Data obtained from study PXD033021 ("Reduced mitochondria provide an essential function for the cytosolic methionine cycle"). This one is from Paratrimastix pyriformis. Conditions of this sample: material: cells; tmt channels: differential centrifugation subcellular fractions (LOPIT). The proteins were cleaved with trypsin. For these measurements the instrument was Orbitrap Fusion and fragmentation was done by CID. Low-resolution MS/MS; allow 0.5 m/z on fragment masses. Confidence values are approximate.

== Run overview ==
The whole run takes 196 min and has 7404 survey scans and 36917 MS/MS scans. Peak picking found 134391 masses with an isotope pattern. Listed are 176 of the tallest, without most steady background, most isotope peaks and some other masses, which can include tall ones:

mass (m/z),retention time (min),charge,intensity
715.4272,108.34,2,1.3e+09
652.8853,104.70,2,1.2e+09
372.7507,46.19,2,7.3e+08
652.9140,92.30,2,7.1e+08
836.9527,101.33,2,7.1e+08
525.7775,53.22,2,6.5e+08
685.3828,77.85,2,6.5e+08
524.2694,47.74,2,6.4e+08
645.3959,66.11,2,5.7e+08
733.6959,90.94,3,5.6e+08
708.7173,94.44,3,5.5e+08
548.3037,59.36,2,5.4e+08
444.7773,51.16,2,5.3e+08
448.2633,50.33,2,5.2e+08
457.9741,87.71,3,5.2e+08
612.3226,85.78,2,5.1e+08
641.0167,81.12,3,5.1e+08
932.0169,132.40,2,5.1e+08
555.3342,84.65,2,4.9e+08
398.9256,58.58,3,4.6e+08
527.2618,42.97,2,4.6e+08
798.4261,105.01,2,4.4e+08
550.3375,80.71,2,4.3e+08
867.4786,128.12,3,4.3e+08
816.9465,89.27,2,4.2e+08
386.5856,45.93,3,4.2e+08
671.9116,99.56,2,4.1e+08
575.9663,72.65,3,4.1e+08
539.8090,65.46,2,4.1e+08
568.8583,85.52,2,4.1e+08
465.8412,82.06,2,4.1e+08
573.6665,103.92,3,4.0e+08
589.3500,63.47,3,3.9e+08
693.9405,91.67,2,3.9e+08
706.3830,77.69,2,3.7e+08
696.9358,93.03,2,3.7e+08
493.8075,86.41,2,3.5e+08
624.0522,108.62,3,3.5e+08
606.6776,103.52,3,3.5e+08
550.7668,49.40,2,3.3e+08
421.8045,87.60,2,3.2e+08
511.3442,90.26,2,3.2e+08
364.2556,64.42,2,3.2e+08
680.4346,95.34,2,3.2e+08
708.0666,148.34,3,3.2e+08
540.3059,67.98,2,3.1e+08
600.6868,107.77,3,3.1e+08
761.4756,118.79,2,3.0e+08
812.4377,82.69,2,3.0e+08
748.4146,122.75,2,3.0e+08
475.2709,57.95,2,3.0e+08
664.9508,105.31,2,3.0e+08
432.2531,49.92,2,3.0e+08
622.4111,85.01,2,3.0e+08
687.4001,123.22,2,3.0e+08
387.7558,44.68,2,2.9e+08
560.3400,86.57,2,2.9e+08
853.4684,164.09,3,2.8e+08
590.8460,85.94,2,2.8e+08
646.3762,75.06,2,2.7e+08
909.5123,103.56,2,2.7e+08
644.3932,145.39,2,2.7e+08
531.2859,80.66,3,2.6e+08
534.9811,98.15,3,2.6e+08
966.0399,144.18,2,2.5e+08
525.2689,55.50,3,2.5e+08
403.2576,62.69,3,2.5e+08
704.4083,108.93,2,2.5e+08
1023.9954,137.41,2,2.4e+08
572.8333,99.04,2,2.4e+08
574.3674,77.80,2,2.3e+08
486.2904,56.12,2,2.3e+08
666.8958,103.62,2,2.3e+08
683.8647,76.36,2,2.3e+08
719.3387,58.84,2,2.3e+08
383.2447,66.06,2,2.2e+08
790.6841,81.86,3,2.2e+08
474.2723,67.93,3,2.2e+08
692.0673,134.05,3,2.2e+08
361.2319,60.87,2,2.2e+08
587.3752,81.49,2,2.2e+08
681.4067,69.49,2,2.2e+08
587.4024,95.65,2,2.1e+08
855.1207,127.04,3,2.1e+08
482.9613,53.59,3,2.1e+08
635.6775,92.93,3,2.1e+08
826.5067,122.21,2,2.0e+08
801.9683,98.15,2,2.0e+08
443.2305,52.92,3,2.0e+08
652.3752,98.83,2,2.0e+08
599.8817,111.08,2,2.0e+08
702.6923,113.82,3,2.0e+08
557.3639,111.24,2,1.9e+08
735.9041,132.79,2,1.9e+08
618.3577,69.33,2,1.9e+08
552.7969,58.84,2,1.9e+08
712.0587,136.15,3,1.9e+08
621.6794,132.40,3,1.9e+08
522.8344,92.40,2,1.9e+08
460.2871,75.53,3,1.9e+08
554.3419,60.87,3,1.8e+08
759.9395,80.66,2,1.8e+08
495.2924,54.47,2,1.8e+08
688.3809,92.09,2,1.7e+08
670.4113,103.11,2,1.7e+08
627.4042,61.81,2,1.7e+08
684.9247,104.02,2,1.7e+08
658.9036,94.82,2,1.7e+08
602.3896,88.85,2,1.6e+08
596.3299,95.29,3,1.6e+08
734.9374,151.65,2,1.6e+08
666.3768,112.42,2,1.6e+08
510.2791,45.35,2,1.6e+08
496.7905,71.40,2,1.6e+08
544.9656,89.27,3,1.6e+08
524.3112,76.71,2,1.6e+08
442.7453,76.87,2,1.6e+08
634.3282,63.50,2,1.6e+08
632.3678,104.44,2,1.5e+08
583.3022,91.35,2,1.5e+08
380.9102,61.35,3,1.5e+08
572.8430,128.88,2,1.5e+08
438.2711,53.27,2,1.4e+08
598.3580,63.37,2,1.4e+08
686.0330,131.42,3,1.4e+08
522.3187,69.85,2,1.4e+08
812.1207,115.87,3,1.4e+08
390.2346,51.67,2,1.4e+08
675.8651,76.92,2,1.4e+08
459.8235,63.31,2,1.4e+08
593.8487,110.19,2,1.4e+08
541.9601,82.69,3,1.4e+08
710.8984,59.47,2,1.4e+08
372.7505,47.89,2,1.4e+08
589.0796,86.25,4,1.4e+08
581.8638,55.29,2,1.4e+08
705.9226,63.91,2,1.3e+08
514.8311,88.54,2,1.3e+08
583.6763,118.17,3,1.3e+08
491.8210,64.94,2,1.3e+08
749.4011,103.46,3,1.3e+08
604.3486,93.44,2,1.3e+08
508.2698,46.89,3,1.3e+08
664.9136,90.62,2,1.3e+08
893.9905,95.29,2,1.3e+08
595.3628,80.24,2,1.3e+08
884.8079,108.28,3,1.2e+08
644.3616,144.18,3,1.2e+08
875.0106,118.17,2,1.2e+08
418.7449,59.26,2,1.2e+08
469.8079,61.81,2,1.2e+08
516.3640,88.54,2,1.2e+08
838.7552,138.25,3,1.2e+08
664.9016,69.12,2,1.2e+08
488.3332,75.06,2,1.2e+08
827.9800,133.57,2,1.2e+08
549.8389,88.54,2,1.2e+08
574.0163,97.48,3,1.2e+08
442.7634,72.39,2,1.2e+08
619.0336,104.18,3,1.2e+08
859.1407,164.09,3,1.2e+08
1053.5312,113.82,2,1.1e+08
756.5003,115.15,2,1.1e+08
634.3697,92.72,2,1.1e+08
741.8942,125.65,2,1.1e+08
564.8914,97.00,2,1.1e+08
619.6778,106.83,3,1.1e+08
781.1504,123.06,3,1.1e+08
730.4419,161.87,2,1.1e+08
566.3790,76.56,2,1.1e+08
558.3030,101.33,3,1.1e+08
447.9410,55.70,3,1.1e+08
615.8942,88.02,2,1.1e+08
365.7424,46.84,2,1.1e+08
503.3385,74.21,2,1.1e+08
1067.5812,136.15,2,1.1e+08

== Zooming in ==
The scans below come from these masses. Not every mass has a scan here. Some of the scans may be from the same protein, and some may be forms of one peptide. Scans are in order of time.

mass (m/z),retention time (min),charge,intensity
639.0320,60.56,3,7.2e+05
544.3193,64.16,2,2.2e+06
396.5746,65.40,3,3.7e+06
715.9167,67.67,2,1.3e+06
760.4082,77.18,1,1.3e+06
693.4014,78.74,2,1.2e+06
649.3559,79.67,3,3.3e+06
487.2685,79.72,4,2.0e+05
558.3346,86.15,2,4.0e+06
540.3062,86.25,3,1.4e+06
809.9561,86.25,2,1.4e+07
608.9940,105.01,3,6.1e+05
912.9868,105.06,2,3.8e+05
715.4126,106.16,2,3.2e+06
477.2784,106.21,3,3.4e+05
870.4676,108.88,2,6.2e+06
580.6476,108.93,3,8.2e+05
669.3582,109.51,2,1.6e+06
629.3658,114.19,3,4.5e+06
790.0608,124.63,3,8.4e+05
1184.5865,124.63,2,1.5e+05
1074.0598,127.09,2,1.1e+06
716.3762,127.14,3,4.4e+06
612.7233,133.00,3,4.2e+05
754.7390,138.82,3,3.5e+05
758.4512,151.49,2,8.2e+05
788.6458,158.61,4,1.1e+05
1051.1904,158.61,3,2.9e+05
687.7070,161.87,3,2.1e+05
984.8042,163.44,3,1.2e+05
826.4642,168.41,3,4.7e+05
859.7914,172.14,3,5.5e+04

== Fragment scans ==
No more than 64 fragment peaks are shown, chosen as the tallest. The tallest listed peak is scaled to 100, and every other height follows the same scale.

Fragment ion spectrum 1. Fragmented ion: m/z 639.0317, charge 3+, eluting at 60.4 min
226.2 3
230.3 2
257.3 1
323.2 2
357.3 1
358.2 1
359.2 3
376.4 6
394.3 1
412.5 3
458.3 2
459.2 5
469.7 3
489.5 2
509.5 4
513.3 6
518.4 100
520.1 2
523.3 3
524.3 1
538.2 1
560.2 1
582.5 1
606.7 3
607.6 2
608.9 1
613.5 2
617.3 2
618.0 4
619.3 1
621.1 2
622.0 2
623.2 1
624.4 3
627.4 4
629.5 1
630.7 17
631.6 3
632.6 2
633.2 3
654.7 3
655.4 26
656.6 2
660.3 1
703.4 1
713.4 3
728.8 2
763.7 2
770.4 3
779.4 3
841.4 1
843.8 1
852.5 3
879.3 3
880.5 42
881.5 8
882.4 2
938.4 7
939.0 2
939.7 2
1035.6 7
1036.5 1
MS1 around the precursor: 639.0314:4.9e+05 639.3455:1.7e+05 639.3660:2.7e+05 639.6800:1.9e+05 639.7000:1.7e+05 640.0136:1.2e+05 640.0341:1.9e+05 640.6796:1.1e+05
Sequences that fit:
1) (tmt)-QTPVPQPPQAEHK(tmt), probability 0.99
Protein: CUB domain-containing protein (PAPYR_7370, A0ABQ8UIV4)
Annotated peaks: 518.4 is y7++ | 880.5 is b6 | 655.4 is b4 | 630.7 is y9++ | 881.5 is b6 isotope | 938.4 is y6 | 1035.6 is y7 | 513.3 is y2 | 376.4 is y1 | 459.2 is b2 | 627.4 is a4 | 359.2 is y1-NH3 | 713.4 is y4 | 779.4 is y12++ | 469.7 is y6++ | 624.4 is y3-H2O | 1036.5 is y7 isotope

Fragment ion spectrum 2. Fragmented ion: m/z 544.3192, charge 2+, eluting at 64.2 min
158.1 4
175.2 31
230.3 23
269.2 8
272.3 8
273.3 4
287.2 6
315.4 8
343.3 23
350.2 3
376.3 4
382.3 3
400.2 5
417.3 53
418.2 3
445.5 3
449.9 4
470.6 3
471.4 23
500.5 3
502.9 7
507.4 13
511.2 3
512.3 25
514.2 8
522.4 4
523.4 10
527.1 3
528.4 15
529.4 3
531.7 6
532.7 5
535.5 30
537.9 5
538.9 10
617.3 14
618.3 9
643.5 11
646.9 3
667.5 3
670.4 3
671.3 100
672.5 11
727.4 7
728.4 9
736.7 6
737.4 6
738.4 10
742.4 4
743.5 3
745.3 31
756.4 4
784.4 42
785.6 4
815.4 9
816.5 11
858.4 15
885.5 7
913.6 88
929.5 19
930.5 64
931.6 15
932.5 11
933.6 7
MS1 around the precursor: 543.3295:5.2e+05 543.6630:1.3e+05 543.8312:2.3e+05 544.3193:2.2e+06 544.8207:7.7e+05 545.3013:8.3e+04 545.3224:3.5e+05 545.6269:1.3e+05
Sequences that fit:
1) (tmt)-LQAEIER, probability 0.98
Protein: Cilia- and flagella-associated protein 53 (PAPYR_8859, A0ABQ8UC68)
Annotated peaks: 671.3 is b4 | 913.6 is b6 | 417.3 is y3 | 784.4 is b5 | 175.2 is y1 | 745.3 is y6 | 535.5 is prec-H2O++ | 471.4 is b2 | 343.3 is b1 | 528.4 is y4-H2O | 617.3 is y5 | 672.5 is b4 isotope | 728.4 is y6-NH3 | 315.4 is a1 | 514.2 is a3 | 727.4 is y6-H2O | 287.2 is y2-NH3 | 400.2 is y3-NH3 | 785.6 is b5 isotope | 158.1 is y1-NH3 | 418.2 is y3 isotope | 529.4 is y4-H2O isotope

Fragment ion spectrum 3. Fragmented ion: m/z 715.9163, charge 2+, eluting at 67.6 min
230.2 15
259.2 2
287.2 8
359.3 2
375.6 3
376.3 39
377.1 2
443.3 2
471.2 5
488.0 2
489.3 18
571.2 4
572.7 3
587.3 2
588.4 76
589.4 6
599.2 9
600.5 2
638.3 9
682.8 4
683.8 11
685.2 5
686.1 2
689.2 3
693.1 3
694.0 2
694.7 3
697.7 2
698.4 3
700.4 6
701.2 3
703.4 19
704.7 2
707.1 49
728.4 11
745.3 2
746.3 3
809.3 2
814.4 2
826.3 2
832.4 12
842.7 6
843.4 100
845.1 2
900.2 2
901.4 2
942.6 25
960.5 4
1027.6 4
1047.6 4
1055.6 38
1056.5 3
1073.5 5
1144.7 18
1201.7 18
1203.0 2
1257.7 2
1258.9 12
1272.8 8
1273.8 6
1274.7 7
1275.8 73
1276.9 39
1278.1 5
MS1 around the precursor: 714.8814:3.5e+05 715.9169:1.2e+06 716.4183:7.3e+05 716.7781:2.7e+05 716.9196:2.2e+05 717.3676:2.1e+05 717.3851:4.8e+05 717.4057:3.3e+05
Sequences that fit:
1) (tmt)-QETPEQIK(tmt), probability 0.98
Protein: Cilia- and flagella-associated protein 53 (PAPYR_8859, A0ABQ8UC68)
Annotated peaks: 843.4 is y5 | 588.4 is b3 | 707.1 is prec-H2O++ | 376.3 is y1 | 1055.6 is b7 | 942.6 is b6 | 489.3 is y2 | 728.4 is y4-H2O | 589.4 is b3 isotope | 1073.5 is y7 | 571.2 is b3-NH3 | 1027.6 is a7 | 1056.5 is b7 isotope | 746.3 is y4 | 377.1 is y1 isotope | 814.4 is b5 | 600.5 is y3-NH3

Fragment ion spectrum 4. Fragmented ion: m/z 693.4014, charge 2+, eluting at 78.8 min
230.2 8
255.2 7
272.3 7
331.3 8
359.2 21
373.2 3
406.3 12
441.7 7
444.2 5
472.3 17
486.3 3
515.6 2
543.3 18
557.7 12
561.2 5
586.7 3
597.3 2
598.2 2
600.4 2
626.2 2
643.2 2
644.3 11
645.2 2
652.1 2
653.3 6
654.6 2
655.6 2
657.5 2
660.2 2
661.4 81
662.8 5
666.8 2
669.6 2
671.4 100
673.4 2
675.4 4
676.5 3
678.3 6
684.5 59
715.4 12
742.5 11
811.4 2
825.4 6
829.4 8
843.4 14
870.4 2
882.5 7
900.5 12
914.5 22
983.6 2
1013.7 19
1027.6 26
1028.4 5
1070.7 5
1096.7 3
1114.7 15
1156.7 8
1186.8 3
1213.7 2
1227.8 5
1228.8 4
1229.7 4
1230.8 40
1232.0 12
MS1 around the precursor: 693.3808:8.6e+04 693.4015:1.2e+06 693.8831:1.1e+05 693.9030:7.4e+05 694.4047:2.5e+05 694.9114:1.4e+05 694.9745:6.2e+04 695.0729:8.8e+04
Sequences that fit:
1) (tmt)-ELAQASALTPR, probability 0.99
Protein: F-box domain-containing protein (PAPYR_10428, A0ABQ8U5X7)
Annotated peaks: 671.4 is b4 | 684.5 is prec-H2O++ | 1027.6 is y10 | 914.5 is y9 | 359.2 is b1 | 1013.7 is b8 | 543.3 is b3 | 472.3 is b2 | 1114.7 is b9 | 843.4 is y8 | 715.4 is y7 | 900.5 is b7 | 742.5 is b5 | 644.3 is y6 | 829.4 is b6 | 331.3 is a1 | 255.2 is y2-NH3 | 882.5 is b7-H2O | 272.3 is y2 | 653.3 is b4-H2O | 825.4 is y8-H2O | 444.2 is a2 | 373.2 is y3 | 1096.7 is b9-H2O | 486.3 is y4 | 645.2 is y6 isotope | 811.4 is b6-H2O

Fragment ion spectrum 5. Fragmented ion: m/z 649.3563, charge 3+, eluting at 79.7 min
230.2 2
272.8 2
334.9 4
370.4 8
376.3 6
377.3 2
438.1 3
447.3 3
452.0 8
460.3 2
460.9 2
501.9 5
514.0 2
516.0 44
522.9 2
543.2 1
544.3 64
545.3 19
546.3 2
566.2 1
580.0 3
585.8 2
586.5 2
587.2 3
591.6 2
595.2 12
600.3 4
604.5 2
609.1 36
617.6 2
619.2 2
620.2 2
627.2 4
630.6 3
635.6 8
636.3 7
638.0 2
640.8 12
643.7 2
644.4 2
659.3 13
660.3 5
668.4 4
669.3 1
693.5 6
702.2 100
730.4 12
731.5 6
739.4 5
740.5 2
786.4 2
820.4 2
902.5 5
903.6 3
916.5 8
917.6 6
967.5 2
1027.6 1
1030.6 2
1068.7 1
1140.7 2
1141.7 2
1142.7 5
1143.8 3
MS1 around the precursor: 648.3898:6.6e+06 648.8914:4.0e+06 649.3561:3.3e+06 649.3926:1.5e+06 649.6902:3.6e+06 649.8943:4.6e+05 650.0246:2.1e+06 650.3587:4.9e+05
Sequences that fit:
1) (tmt)-VTTHAYQWADPAK(tmt), probability 0.99
Protein: Protein transport protein SEC23 (PAPYR_9636, A0ABQ8UF08)
Annotated peaks: 702.2 is b10++ | 544.3 is y3 | 516.0 is b7++ | 609.1 is b8++ | 545.3 is y3 isotope | 659.3 is y4 | 730.4 is y5 | 635.6 is b9-H2O++ | 452.0 is b6++ | 916.5 is y6 | 731.5 is y5 isotope | 376.3 is y1 | 660.3 is y4 isotope | 902.5 is b6 | 739.4 is b5 | 668.4 is b4 | 334.9 is b4++ | 447.3 is y2 | 903.6 is b6 isotope | 272.8 is y3++ | 644.4 is b9++ | 740.5 is b5 isotope | 604.5 is y8++ | 377.3 is y1 isotope | 669.3 is b4 isotope

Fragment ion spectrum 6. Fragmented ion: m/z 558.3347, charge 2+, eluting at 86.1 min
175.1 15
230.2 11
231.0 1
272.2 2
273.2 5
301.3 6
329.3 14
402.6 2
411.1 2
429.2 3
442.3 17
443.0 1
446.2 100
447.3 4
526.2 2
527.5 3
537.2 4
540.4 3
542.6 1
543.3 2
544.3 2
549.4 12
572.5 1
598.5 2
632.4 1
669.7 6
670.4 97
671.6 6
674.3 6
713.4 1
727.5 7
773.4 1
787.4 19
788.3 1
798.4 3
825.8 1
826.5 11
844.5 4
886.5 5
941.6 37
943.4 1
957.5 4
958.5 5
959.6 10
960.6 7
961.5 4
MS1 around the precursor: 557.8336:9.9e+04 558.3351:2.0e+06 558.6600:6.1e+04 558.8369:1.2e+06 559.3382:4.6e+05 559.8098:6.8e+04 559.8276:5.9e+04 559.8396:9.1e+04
Sequences that fit:
1) (tmt)-VLIDGVDR, probability 0.95
Protein: (d)CMP kinase (PAPYR_1204, A0ABQ8USD4)
Annotated peaks: 446.2 is y4 | 670.4 is b4 | 941.6 is b7 | 787.4 is y7 | 442.3 is b2 | 175.1 is y1 | 329.3 is b1 | 549.4 is prec-H2O++ | 826.5 is b6 | 727.5 is b5 | 301.3 is a1 | 674.3 is y6 | 273.2 is y2-NH3 | 447.3 is y4 isotope | 527.5 is a3 | 429.2 is y4-NH3 | 788.3 is y7 isotope

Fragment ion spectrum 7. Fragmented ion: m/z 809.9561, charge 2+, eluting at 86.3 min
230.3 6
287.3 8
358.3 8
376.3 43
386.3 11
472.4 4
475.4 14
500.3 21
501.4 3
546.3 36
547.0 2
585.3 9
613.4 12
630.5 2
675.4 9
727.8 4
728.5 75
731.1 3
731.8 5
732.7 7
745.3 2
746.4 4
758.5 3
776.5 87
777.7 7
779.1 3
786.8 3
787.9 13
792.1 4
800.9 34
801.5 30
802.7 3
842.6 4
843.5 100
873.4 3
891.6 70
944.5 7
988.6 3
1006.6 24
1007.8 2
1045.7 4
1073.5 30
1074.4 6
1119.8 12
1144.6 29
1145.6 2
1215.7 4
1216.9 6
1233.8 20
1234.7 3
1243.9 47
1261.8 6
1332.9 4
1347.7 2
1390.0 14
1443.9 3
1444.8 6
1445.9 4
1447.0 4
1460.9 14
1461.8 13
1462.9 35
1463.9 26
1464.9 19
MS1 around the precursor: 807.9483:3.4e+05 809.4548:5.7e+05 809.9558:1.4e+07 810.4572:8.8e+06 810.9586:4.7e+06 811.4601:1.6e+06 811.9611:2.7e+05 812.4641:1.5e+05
Sequences that fit:
1) (tmt)-GVNLDDTEAVK(tmt), probability 0.99
Protein: (d)CMP kinase (PAPYR_1204, A0ABQ8USD4)
Annotated peaks: 843.5 is b6 | 776.5 is y5 | 728.5 is b5 | 891.6 is y6 | 376.3 is y1 | 546.3 is y3 | 800.9 is prec-H2O++ | 1073.5 is b8 | 1144.6 is b9 | 1006.6 is y7 | 500.3 is b3 | 1233.8 is y9 | 475.4 is y2 | 613.4 is b4 | 1119.8 is y8 | 386.3 is b2 | 585.3 is a4 | 675.4 is y4 | 287.3 is b1 | 944.5 is b7 | 1074.4 is b8 isotope | 1332.9 is y10 | 472.4 is a3 | 1045.7 is a8 | 873.4 is y6-H2O | 1234.7 is y9 isotope | 758.5 is y5-H2O | 988.6 is y7-H2O | 501.4 is b3 isotope | 1145.6 is b9 isotope

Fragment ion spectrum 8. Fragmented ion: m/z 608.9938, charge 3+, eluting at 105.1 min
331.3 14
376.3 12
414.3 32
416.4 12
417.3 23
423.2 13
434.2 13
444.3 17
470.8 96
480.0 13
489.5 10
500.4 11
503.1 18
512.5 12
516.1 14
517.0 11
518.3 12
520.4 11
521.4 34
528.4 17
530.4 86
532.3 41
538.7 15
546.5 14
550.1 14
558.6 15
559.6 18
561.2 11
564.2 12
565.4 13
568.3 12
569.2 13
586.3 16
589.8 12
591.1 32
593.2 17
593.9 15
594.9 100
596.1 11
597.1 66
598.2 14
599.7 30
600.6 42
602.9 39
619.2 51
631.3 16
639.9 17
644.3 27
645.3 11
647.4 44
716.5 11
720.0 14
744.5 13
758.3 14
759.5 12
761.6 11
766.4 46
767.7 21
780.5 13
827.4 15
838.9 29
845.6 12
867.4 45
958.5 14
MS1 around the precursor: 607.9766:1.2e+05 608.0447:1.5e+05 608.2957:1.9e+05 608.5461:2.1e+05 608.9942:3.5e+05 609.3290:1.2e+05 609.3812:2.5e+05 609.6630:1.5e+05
Sequences that fit:
1) (tmt)-GVASSITITFSDGGQR, probability 0.99
Protein: (d)CMP kinase (PAPYR_1204, A0ABQ8USD4)
Annotated peaks: 594.9 is b10-H2O++ | 470.8 is b8-H2O++ | 530.4 is b9++ | 619.2 is y6 | 766.4 is y7 | 867.4 is y8 | 647.4 is b11++ | 532.3 is y5 | 521.4 is b9-H2O++ | 417.3 is y4 | 631.3 is b5 | 958.5 is b8 | 434.2 is y8++ | 480.0 is b8++ | 744.5 is b6 | 845.6 is b7 | 716.5 is a6

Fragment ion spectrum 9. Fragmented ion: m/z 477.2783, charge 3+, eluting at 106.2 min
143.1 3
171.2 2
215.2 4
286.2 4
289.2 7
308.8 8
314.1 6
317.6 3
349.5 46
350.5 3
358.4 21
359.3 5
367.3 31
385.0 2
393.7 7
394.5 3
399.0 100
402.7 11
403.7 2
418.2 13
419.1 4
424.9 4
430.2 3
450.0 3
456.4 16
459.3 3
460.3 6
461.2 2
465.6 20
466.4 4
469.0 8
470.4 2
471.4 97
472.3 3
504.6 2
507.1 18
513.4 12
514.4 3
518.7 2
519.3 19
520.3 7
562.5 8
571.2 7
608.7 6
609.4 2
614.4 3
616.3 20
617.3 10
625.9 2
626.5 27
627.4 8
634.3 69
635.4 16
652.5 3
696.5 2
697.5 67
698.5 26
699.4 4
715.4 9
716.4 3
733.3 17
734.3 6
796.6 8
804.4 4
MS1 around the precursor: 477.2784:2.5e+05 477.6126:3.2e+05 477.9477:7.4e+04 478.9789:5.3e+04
Sequences that fit:
1) (tmt)-LIGLAVDTENR, probability 0.99
Protein: CUB domain-containing protein (PAPYR_7370, A0ABQ8UIV4)
Annotated peaks: 399.0 is b6++ | 471.4 is prec-H2O+++ | 634.3 is y5 | 697.5 is b5 | 349.5 is b5++ | 367.3 is y6++ | 626.5 is b4 | 698.5 is b5 isotope | 358.4 is y6-H2O++ | 616.3 is y5-H2O | 519.3 is y4 | 507.1 is b8++ | 733.3 is y6 | 456.4 is b2 | 635.4 is y5 isotope | 418.2 is y3 | 513.4 is b3 | 402.7 is y7++ | 617.3 is y5-H2O isotope | 715.4 is y6-H2O | 308.8 is y5-H2O++ | 627.4 is b4 isotope | 796.6 is b6 | 289.2 is y2 | 520.3 is y4 isotope | 734.3 is y6 isotope | 804.4 is y7 | 419.1 is y3 isotope | 317.6 is y5++ | 459.3 is y8++ | 716.4 is y6-H2O isotope | 514.4 is b3 isotope

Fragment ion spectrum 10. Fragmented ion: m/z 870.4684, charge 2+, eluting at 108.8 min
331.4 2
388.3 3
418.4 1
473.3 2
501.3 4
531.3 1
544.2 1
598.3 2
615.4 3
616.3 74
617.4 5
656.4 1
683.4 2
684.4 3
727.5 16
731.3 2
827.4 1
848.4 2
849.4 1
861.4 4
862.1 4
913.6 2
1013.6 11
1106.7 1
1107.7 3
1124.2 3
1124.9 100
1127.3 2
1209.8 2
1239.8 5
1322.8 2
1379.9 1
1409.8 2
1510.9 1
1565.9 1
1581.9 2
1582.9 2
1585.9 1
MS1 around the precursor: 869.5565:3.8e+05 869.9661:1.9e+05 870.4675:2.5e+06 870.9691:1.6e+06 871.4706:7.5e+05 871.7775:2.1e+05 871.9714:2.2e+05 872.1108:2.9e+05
Sequences that fit:
1) (tmt)-TGIDPNGEPVIGWR, probability 0.99
Protein: CUB domain-containing protein (PAPYR_7370, A0ABQ8UIV4)
Annotated peaks: 1124.9 is y10 | 616.3 is b4 | 727.5 is y6 | 1013.6 is b8 | 617.4 is b4 isotope | 1239.8 is y11 | 501.3 is b3 | 388.3 is b2 | 1107.7 is y10-NH3 | 1322.8 is b11 | 473.3 is a3 | 1409.8 is y13 | 331.4 is b1 | 1209.8 is b10 | 1565.9 is b13 | 1106.7 is y10-H2O | 418.4 is y3 | 1379.9 is b12

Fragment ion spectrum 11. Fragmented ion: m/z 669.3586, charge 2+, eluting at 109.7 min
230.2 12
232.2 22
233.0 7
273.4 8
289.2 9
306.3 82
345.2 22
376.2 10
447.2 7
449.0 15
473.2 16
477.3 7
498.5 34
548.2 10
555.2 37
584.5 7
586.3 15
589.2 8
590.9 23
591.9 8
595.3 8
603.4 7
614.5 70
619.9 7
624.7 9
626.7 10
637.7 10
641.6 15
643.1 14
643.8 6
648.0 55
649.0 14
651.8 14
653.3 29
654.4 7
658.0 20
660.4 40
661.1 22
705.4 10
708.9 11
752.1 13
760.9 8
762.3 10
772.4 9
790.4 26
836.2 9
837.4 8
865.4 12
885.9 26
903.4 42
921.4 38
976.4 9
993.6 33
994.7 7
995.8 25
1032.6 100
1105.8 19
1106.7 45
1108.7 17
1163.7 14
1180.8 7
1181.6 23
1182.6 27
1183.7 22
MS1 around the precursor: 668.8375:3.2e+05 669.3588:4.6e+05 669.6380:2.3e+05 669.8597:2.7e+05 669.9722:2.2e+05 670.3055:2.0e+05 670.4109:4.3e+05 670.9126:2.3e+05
Sequences that fit:
1) (tmt)-DQIGFLEMR, probability 0.99
Protein: Protein transport protein SEC23 (PAPYR_9636, A0ABQ8UF08)
Annotated peaks: 1032.6 is b7 | 306.3 is y2 | 903.4 is b6 | 660.4 is prec-H2O++ | 993.6 is y8 | 790.4 is b5 | 345.2 is b1 | 473.2 is b2 | 586.3 is b3 | 1163.7 is b8 | 865.4 is y7 | 548.2 is y4 | 289.2 is y2-NH3 | 976.4 is y8-NH3 | 772.4 is b5-H2O | 994.7 is y8 isotope

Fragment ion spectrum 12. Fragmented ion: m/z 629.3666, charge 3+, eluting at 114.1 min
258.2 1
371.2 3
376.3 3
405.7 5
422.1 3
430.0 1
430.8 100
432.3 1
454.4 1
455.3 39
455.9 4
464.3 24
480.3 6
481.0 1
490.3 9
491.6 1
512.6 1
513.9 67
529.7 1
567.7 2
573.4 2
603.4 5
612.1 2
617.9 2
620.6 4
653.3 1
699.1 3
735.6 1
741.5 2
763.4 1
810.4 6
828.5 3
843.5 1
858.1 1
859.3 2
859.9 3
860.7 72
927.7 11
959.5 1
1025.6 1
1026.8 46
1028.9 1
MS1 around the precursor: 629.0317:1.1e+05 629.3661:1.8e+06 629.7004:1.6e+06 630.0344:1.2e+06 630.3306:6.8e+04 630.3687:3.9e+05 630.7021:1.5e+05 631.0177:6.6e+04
Sequences that fit:
1) (tmt)-EITPASVVPC(cam)INK(tmt), probability 0.99
Protein: Nucleoside diphosphate kinase (PAPYR_7437, A0ABQ8UFF2)
Annotated peaks: 430.8 is y5++ | 860.7 is y5 | 513.9 is b8++ | 1026.8 is b8 | 455.3 is b7-H2O++ | 464.3 is b7++ | 927.7 is b7 | 490.3 is y2 | 810.4 is b6-H2O | 480.3 is y6++ | 405.7 is b6-H2O++ | 603.4 is y3 | 828.5 is b6 | 376.3 is y1

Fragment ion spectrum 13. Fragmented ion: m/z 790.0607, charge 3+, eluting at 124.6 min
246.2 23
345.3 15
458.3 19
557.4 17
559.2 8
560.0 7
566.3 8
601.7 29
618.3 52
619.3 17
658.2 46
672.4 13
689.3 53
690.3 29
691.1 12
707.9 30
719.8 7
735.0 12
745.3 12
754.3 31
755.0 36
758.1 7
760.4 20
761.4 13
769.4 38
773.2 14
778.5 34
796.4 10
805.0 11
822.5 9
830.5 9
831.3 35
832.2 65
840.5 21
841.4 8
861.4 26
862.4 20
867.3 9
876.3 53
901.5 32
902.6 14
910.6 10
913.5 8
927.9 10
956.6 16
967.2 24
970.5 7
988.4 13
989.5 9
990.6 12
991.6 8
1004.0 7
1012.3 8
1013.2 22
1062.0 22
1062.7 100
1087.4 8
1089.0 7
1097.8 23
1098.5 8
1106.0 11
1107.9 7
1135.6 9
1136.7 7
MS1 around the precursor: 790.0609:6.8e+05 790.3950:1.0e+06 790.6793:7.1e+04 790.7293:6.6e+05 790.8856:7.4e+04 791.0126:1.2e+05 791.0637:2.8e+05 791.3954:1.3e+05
Sequences that fit:
1) (tmt)-DLVDTGASFDQETAAC(cam)LVAR, probability 0.99
Protein: Protein transport protein SEC23 (PAPYR_9636, A0ABQ8UF08)
Annotated peaks: 876.3 is b15++ | 689.3 is y6 | 618.3 is y5 | 901.5 is b7 | 754.3 is b12++ | 690.3 is y6 isotope | 861.4 is y8 | 246.2 is y2 | 1097.8 is b19++ | 1062.0 is b18++ | 760.4 is y7 | 458.3 is y4 or b2 | 619.3 is y5 isotope | 557.4 is b3 | 345.3 is y3 or b1 | 902.6 is b7 isotope | 672.4 is b4 | 988.4 is b8 | 990.6 is y9 | 805.0 is b13++ | 989.5 is b8 isotope | 1135.6 is b9 | 830.5 is b6 | 991.6 is y9 isotope | 970.5 is b8-H2O | 1136.7 is b9 isotope

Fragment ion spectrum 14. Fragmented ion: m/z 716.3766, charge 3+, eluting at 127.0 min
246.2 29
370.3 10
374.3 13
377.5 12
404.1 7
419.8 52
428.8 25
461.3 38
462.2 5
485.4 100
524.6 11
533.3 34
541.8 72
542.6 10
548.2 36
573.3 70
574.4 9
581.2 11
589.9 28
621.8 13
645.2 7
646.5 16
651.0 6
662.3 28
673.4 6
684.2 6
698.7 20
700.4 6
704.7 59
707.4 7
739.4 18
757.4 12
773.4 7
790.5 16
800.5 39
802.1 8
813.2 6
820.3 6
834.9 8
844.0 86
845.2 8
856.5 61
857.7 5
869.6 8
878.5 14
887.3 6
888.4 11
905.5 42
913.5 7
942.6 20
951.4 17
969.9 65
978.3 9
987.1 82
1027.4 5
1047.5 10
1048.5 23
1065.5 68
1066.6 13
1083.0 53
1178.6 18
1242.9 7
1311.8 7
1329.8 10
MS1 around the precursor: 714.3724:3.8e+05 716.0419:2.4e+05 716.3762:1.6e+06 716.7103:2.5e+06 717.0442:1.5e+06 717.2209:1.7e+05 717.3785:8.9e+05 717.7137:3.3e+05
Sequences that fit:
1) (tmt)-FPVPSVLIC(cam)DQNSSQAR, probability 0.99
Protein: Protein transport protein SEC23 (PAPYR_9636, A0ABQ8UF08)
Annotated peaks: 844.0 is b13++ | 987.1 is b16++ | 541.8 is b8++ | 573.3 is b3 | 1065.5 is y9 | 969.9 is b7 | 856.5 is b6 | 1083.0 is b8 | 905.5 is y8 | 800.5 is b12++ | 461.3 is y4 | 548.2 is y5 | 533.3 is y9++ | 246.2 is y2 | 589.9 is y10++ | 662.3 is y6 | 428.8 is b6++ | 1048.5 is y9-NH3 | 942.6 is b15-H2O++ | 1178.6 is y10 | 739.4 is y13++ or b5-H2O | 646.5 is y11++ | 790.5 is y7 | 878.5 is b14-H2O++ | 621.8 is b9++ | 1066.6 is y9 isotope | 374.3 is y3 | 377.5 is b1 | 757.4 is b5 | 888.4 is y8-NH3 | 1047.5 is y9-H2O | 978.3 is b16-H2O++ | 574.4 is b3 isotope | 834.9 is b13-H2O++ | 1242.9 is b9 | 645.2 is y6-NH3 | 773.4 is y7-NH3 | 857.7 is b6 isotope | 462.2 is y4 isotope

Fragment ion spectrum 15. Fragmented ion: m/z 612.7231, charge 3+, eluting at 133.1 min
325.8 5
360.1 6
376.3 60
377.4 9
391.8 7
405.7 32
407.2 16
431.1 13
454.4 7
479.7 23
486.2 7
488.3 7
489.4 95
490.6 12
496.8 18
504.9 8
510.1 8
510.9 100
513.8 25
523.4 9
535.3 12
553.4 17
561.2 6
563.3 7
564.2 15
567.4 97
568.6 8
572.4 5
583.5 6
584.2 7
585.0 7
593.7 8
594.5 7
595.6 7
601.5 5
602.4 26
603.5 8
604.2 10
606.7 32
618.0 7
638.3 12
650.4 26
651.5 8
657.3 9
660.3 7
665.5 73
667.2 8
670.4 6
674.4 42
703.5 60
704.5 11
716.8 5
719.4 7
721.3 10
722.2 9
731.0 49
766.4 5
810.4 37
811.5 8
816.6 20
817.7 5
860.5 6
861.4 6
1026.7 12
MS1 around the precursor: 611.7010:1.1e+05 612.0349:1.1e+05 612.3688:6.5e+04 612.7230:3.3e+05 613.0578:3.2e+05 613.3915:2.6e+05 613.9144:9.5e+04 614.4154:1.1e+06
Sequences that fit:
1) (tmt)-ILGHC(cam)PLLTLLK(tmt), probability 0.99
Protein: F-box domain-containing protein (PAPYR_10428, A0ABQ8U5X7)
Annotated peaks: 510.9 is b7++ | 567.4 is b8++ | 489.4 is y2 | 665.5 is b10-H2O++ | 703.5 is y4 | 376.3 is y1 | 731.0 is b11++ | 674.4 is b10++ | 810.4 is b5 | 606.7 is prec-H2O+++ | 405.7 is b5++ | 650.4 is b4 | 602.4 is y3 | 513.8 is y7++ | 816.6 is y5 | 1026.7 is y7 | 490.6 is y2 isotope | 704.5 is y4 isotope | 377.4 is y1 isotope | 603.5 is y3 isotope | 504.9 is y7-H2O++ | 811.5 is b5 isotope | 651.5 is b4 isotope | 618.0 is b9++ | 454.4 is b6++ | 817.7 is y5 isotope | 325.8 is b4++

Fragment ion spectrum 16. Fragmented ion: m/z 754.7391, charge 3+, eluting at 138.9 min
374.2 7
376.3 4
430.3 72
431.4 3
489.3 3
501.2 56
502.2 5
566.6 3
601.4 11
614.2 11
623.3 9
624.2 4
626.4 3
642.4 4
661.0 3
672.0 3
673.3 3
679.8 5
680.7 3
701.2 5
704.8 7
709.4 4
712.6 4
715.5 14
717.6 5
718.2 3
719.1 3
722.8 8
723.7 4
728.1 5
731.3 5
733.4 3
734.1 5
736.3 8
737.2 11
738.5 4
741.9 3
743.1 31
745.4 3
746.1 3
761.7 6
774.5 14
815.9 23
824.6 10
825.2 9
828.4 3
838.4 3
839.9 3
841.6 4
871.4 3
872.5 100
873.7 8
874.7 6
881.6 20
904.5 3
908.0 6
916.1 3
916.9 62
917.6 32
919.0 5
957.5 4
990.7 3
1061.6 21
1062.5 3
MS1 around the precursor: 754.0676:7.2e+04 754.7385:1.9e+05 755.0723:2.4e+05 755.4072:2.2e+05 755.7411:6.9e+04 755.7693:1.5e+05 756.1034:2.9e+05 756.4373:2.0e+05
Sequences that fit:
1) (tmt)-LVVSSC(cam)DAPFEITIAPASR, probability 0.90
Protein: F-box domain-containing protein (PAPYR_10428, A0ABQ8U5X7)
Annotated peaks: 872.5 is b14-H2O++ | 430.3 is y4 | 916.9 is b15++ | 501.2 is y5 | 815.9 is b13-H2O++ | 1061.6 is b8 | 881.6 is b14++ | 774.5 is y14++ or b12++ | 715.5 is y7 or b5 | 601.4 is y11++ | 825.2 is b13++ | 502.2 is y5 isotope | 957.5 is y9 | 431.4 is y4 isotope | 990.7 is b7 | 1062.5 is b8 isotope | 828.4 is y8

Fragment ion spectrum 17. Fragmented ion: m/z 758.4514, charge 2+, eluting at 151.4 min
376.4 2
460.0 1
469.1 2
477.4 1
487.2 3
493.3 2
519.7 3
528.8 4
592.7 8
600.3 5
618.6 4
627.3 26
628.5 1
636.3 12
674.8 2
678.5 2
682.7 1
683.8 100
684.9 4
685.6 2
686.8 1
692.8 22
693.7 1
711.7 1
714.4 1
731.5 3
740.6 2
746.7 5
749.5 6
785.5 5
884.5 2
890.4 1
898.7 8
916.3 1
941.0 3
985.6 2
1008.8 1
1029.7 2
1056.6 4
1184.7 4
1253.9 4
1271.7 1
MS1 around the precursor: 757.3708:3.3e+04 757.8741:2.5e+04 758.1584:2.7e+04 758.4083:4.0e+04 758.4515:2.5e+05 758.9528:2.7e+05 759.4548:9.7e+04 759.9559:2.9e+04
Sequences that fit:
1) (tmt)-ASVLGQLSAQSIL, probability 0.99
Protein: CUB domain-containing protein (PAPYR_7370, A0ABQ8UIV4)
Annotated peaks: 749.5 is prec-H2O++ | 785.5 is b6 | 1056.6 is b9 | 618.6 is y6 | 1184.7 is b10 | 1253.9 is b11-H2O | 487.2 is b3 | 731.5 is y7 | 1029.7 is y10 | 469.1 is b3-H2O

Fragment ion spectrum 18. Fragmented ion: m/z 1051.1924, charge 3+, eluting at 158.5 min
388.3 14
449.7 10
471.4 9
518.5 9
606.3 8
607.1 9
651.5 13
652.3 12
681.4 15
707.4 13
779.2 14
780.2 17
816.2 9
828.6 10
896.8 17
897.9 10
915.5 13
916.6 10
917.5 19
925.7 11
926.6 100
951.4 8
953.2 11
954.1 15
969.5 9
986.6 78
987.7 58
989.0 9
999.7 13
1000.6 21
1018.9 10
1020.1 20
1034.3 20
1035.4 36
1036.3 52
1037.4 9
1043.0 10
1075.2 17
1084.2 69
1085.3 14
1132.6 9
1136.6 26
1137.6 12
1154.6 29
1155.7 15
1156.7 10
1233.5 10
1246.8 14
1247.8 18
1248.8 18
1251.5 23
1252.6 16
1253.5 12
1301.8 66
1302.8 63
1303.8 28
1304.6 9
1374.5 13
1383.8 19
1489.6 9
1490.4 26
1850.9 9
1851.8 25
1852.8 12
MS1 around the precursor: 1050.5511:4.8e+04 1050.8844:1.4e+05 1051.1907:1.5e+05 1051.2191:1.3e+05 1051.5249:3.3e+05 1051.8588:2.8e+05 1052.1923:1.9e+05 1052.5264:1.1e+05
Sequences that fit:
1) (tmt)-ALGPLFSAPAFPC(cam)GGDIDTPC(cam)ATAFNVR, probability 0.90
Protein: Penicillin amidase (PAPYR_11110, A0ABQ8U8P4)
Annotated peaks: 986.6 is b8 | 1301.8 is b11 | 1302.8 is b11 isotope | 987.7 is b8 isotope | 1035.4 is y9 | 1154.6 is b10 | 1136.6 is y10 | 1251.5 is y11 | 1252.6 is y11 isotope | 681.4 is b5 | 1155.7 is b10 isotope | 388.3 is y3 | 915.5 is b7 | 707.4 is y6 | 999.7 is y18++ or b18-H2O++ | 651.5 is b11++ | 1137.6 is y10 isotope | 1233.5 is y11-H2O | 828.6 is b6 | 471.4 is b3 | 518.5 is y9++ | 1850.9 is y17 | 606.3 is y5

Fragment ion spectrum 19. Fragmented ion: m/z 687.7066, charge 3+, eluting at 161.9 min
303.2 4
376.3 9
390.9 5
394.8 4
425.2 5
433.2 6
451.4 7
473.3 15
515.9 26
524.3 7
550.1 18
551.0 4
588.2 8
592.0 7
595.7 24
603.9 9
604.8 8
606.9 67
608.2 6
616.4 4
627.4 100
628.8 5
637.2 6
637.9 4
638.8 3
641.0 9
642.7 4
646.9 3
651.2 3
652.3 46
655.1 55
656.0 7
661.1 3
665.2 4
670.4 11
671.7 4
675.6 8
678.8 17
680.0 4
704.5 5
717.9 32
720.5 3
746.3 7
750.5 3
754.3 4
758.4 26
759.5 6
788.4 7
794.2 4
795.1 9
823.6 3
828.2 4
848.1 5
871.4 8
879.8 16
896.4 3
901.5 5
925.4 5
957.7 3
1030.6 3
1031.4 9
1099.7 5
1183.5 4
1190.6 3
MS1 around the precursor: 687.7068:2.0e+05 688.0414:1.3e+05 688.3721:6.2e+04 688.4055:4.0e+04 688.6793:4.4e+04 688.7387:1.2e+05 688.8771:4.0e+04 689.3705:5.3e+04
Sequences that fit:
1) (tmt)-STAVSILEC(cam)LMPNLGAR, probability 0.99
Protein: Protein transport protein SEC23 (PAPYR_9636, A0ABQ8UF08)
Annotated peaks: 627.4 is y6 | 652.3 is b10++ | 717.9 is b11++ | 758.4 is y7 | 515.9 is b8++ | 595.7 is b9++ | 879.8 is b14++ | 1031.4 is y9 | 588.2 is b4 | 871.4 is y8 | 788.4 is b6 | 759.5 is y7 isotope | 637.2 is y11++ | 901.5 is b7 | 303.2 is y3 | 1190.6 is b9 | 1030.6 is b8

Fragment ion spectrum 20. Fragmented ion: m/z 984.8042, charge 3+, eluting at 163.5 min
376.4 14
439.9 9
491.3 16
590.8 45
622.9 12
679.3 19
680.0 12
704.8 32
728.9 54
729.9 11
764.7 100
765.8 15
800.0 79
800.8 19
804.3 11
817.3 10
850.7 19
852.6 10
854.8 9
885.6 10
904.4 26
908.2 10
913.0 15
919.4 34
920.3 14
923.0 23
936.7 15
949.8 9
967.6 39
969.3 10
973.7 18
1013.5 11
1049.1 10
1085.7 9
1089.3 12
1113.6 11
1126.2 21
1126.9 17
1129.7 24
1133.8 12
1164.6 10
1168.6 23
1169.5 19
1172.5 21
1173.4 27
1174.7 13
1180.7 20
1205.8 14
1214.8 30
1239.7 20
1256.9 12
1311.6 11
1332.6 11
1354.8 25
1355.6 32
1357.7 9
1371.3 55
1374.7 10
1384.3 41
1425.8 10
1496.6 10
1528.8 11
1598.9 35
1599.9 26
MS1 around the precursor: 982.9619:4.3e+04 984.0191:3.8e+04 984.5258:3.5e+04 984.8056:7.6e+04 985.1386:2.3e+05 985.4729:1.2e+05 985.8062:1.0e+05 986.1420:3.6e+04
Sequences that fit:
1) (tmt)-C(cam)SDQAQPIDLVAAPGAIYEADGMYPA, probability 0.60
Protein: CUB domain-containing protein (PAPYR_7370, A0ABQ8UIV4), if the peptide is right
Annotated peaks: 764.7 is b12++ | 800.0 is b13++ | 1598.9 is b13 | 919.4 is b6 | 1599.9 is b13 isotope | 1354.8 is y13 | 1129.7 is y10 or b8 | 1239.7 is y12-H2O | 920.3 is b6 isotope | 1374.7 is b24-H2O++ | 1496.6 is y15 | 969.3 is b17++ | 1425.8 is y14 | 1357.7 is b10

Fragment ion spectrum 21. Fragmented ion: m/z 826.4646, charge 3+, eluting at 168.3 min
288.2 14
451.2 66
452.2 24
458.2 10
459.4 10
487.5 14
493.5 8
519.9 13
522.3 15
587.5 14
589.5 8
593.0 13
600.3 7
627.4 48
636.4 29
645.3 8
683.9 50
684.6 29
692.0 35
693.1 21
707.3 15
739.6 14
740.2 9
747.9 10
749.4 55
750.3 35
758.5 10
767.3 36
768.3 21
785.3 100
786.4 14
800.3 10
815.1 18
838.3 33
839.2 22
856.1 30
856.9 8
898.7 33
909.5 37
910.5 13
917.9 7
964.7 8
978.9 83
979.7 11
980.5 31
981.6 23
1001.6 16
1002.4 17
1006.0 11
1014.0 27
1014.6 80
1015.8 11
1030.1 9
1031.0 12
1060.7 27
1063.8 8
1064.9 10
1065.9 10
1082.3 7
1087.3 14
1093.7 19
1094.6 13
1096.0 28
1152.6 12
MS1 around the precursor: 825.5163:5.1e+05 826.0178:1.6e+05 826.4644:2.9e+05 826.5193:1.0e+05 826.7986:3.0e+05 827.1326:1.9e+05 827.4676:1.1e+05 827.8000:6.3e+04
Sequences that fit:
1) (tmt)-ASVLGQLSAQSILAAANMAYLR, probability 0.99
Protein: a variant or close relative of CUB domain-containing protein (PAPYR_7370, A0ABQ8UIV4)
Annotated peaks: 785.3 is b14++ or b6 | 978.9 is b18++ | 451.2 is y3 | 749.4 is b13++ or y6-H2O | 683.9 is b12-H2O++ | 627.4 is b11-H2O++ | 909.5 is y8 | 767.3 is y6 | 838.3 is y7 | 898.7 is b7 | 980.5 is y9 | 856.1 is b16++ | 1096.0 is b20++ | 1014.0 is b19++ | 452.2 is y3 isotope | 981.6 is y9 isotope | 839.2 is y7 isotope | 768.3 is y6 isotope | 1093.7 is y10 | 522.3 is y4 | 288.2 is y2 | 910.5 is y8 isotope | 1094.6 is y10 isotope | 1152.6 is b21++ | 493.5 is b8++ | 600.3 is b4

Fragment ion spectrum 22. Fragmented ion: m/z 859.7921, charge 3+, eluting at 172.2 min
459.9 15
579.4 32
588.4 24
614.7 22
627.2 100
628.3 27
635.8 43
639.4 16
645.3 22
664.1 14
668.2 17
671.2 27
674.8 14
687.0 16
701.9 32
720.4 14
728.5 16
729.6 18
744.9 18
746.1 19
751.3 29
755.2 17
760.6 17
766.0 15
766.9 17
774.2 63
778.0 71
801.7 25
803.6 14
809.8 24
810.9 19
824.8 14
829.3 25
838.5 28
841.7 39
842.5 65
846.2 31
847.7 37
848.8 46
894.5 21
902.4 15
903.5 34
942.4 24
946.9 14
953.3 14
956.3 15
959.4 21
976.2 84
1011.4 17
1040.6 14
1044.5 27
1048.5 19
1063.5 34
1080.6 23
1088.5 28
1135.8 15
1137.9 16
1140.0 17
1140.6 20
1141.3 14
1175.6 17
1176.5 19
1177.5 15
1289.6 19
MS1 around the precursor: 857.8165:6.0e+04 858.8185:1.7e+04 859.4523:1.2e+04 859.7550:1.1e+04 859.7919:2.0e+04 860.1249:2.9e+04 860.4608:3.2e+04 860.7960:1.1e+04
Against scan 19, this peptide measures about 516.26 Da heavier. Shared peaks include that scan's y6. Shifted by that mass, divided by the ion's charge: that scan's b11++ to 976.2 (b17++ here), b14++ to 1137.9 (b20++ here).
Sequences that fit:
1) (tmt)-STGAALSTAVSILEC(cam)LM(ox)PNLGAR, probability 0.90
Protein: Protein transport protein SEC23 (PAPYR_9636, A0ABQ8UF08)
Annotated peaks: 627.2 is y6 | 976.2 is b17++ | 774.2 is y7 | 635.8 is b12-H2O++ | 701.9 is y12++ | 579.4 is b11-H2O++ | 846.2 is b15++ | 1088.5 is b10 | 628.3 is y6 isotope | 588.4 is b11++ | 1080.6 is y21++ | 645.3 is y11++ or b12++ | 1289.6 is y11 | 1176.5 is y10 | 1175.6 is b11 | 1137.9 is b20++ | 1177.5 is y10 isotope | 902.4 is b16++ | 766.0 is b14++

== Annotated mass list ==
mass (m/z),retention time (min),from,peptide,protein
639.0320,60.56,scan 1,(tmt)-QTPVPQPPQAEHK(tmt),CUB domain-containing protein (A0ABQ8UIV4)
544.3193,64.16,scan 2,(tmt)-LQAEIER,Cilia- and flagella-associated protein 53 (A0ABQ8UC68)
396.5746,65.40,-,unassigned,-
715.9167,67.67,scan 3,(tmt)-QETPEQIK(tmt),Cilia- and flagella-associated protein 53 (A0ABQ8UC68)
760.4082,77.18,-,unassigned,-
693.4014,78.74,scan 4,(tmt)-ELAQASALTPR,F-box domain-containing protein (A0ABQ8U5X7)
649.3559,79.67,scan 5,(tmt)-VTTHAYQWADPAK(tmt),Protein transport protein SEC23 (A0ABQ8UF08)
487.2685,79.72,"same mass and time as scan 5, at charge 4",(tmt)-VTTHAYQWADPAK(tmt),Protein transport protein SEC23 (A0ABQ8UF08)
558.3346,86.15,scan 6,(tmt)-VLIDGVDR,(d)CMP kinase (A0ABQ8USD4)
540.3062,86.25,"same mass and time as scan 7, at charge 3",(tmt)-GVNLDDTEAVK(tmt),(d)CMP kinase (A0ABQ8USD4)
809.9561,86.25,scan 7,(tmt)-GVNLDDTEAVK(tmt),(d)CMP kinase (A0ABQ8USD4)
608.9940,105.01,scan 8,(tmt)-GVASSITITFSDGGQR,(d)CMP kinase (A0ABQ8USD4)
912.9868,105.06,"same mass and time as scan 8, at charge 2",(tmt)-GVASSITITFSDGGQR,(d)CMP kinase (A0ABQ8USD4)
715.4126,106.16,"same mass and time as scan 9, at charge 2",(tmt)-LIGLAVDTENR,CUB domain-containing protein (A0ABQ8UIV4)
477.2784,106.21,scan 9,(tmt)-LIGLAVDTENR,CUB domain-containing protein (A0ABQ8UIV4)
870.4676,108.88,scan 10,(tmt)-TGIDPNGEPVIGWR,CUB domain-containing protein (A0ABQ8UIV4)
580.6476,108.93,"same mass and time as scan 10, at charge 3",(tmt)-TGIDPNGEPVIGWR,CUB domain-containing protein (A0ABQ8UIV4)
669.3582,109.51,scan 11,(tmt)-DQIGFLEMR,Protein transport protein SEC23 (A0ABQ8UF08)
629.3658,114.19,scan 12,(tmt)-EITPASVVPC(cam)INK(tmt),Nucleoside diphosphate kinase (A0ABQ8UFF2)
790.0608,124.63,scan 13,(tmt)-DLVDTGASFDQETAAC(cam)LVAR,Protein transport protein SEC23 (A0ABQ8UF08)
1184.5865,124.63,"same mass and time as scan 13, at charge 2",(tmt)-DLVDTGASFDQETAAC(cam)LVAR,Protein transport protein SEC23 (A0ABQ8UF08)
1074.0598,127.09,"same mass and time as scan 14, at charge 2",(tmt)-FPVPSVLIC(cam)DQNSSQAR,Protein transport protein SEC23 (A0ABQ8UF08)
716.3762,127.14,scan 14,(tmt)-FPVPSVLIC(cam)DQNSSQAR,Protein transport protein SEC23 (A0ABQ8UF08)
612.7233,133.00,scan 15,(tmt)-ILGHC(cam)PLLTLLK(tmt),F-box domain-containing protein (A0ABQ8U5X7)
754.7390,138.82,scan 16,(tmt)-LVVSSC(cam)DAPFEITIAPASR,F-box domain-containing protein (A0ABQ8U5X7)
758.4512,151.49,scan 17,(tmt)-ASVLGQLSAQSIL,CUB domain-containing protein (A0ABQ8UIV4)
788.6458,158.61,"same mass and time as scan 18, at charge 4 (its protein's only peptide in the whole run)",(tmt)-ALGPLFSAPAFPC(cam)GGDIDTPC(cam)ATAFNVR,Penicillin amidase (A0ABQ8U8P4) (rests on one peptide)
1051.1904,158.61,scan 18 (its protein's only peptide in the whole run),(tmt)-ALGPLFSAPAFPC(cam)GGDIDTPC(cam)ATAFNVR,Penicillin amidase (A0ABQ8U8P4) (rests on one peptide)
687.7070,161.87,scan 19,(tmt)-STAVSILEC(cam)LMPNLGAR,Protein transport protein SEC23 (A0ABQ8UF08)
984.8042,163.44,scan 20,(tmt)-C(cam)SDQAQPIDLVAAPGAIYEADGMYPA (uncertain),"CUB domain-containing protein (A0ABQ8UIV4), if the peptide is right"
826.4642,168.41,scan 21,(tmt)-ASVLGQLSAQSILAAANMAYLR,a variant or close relative of CUB domain-containing protein (A0ABQ8UIV4)
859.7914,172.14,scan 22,(tmt)-STGAALSTAVSILEC(cam)LM(ox)PNLGAR,Protein transport protein SEC23 (A0ABQ8UF08)

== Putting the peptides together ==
- Scans 1, 9, 10, 17 and 21: 5 peptides of CUB domain-containing protein (PAPYR_7370, A0ABQ8UIV4) or of its close relatives. Scan 20 may belong here too.
- Scans 2 and 3: 2 peptides of Cilia- and flagella-associated protein 53 (PAPYR_8859, A0ABQ8UC68). These scans cover residues 85-92 and 387-393 of its 592 residues.
- Scans 4, 15 and 16: 3 peptides of F-box domain-containing protein (PAPYR_10428, A0ABQ8U5X7). These scans cover residues 105-115, 243-254 and 631-649 of its 1430 residues.
- Scans 5, 11, 13, 14, 19 and 22: 6 peptides of Protein transport protein SEC23 (PAPYR_9636, A0ABQ8UF08). These scans cover residues 195-217, 286-294, 428-460 and 632-648 of its 697 residues.
- Scans 6, 7 and 8: 3 peptides of (d)CMP kinase (PAPYR_1204, A0ABQ8USD4). These scans cover residues 51-85 of its 233 residues.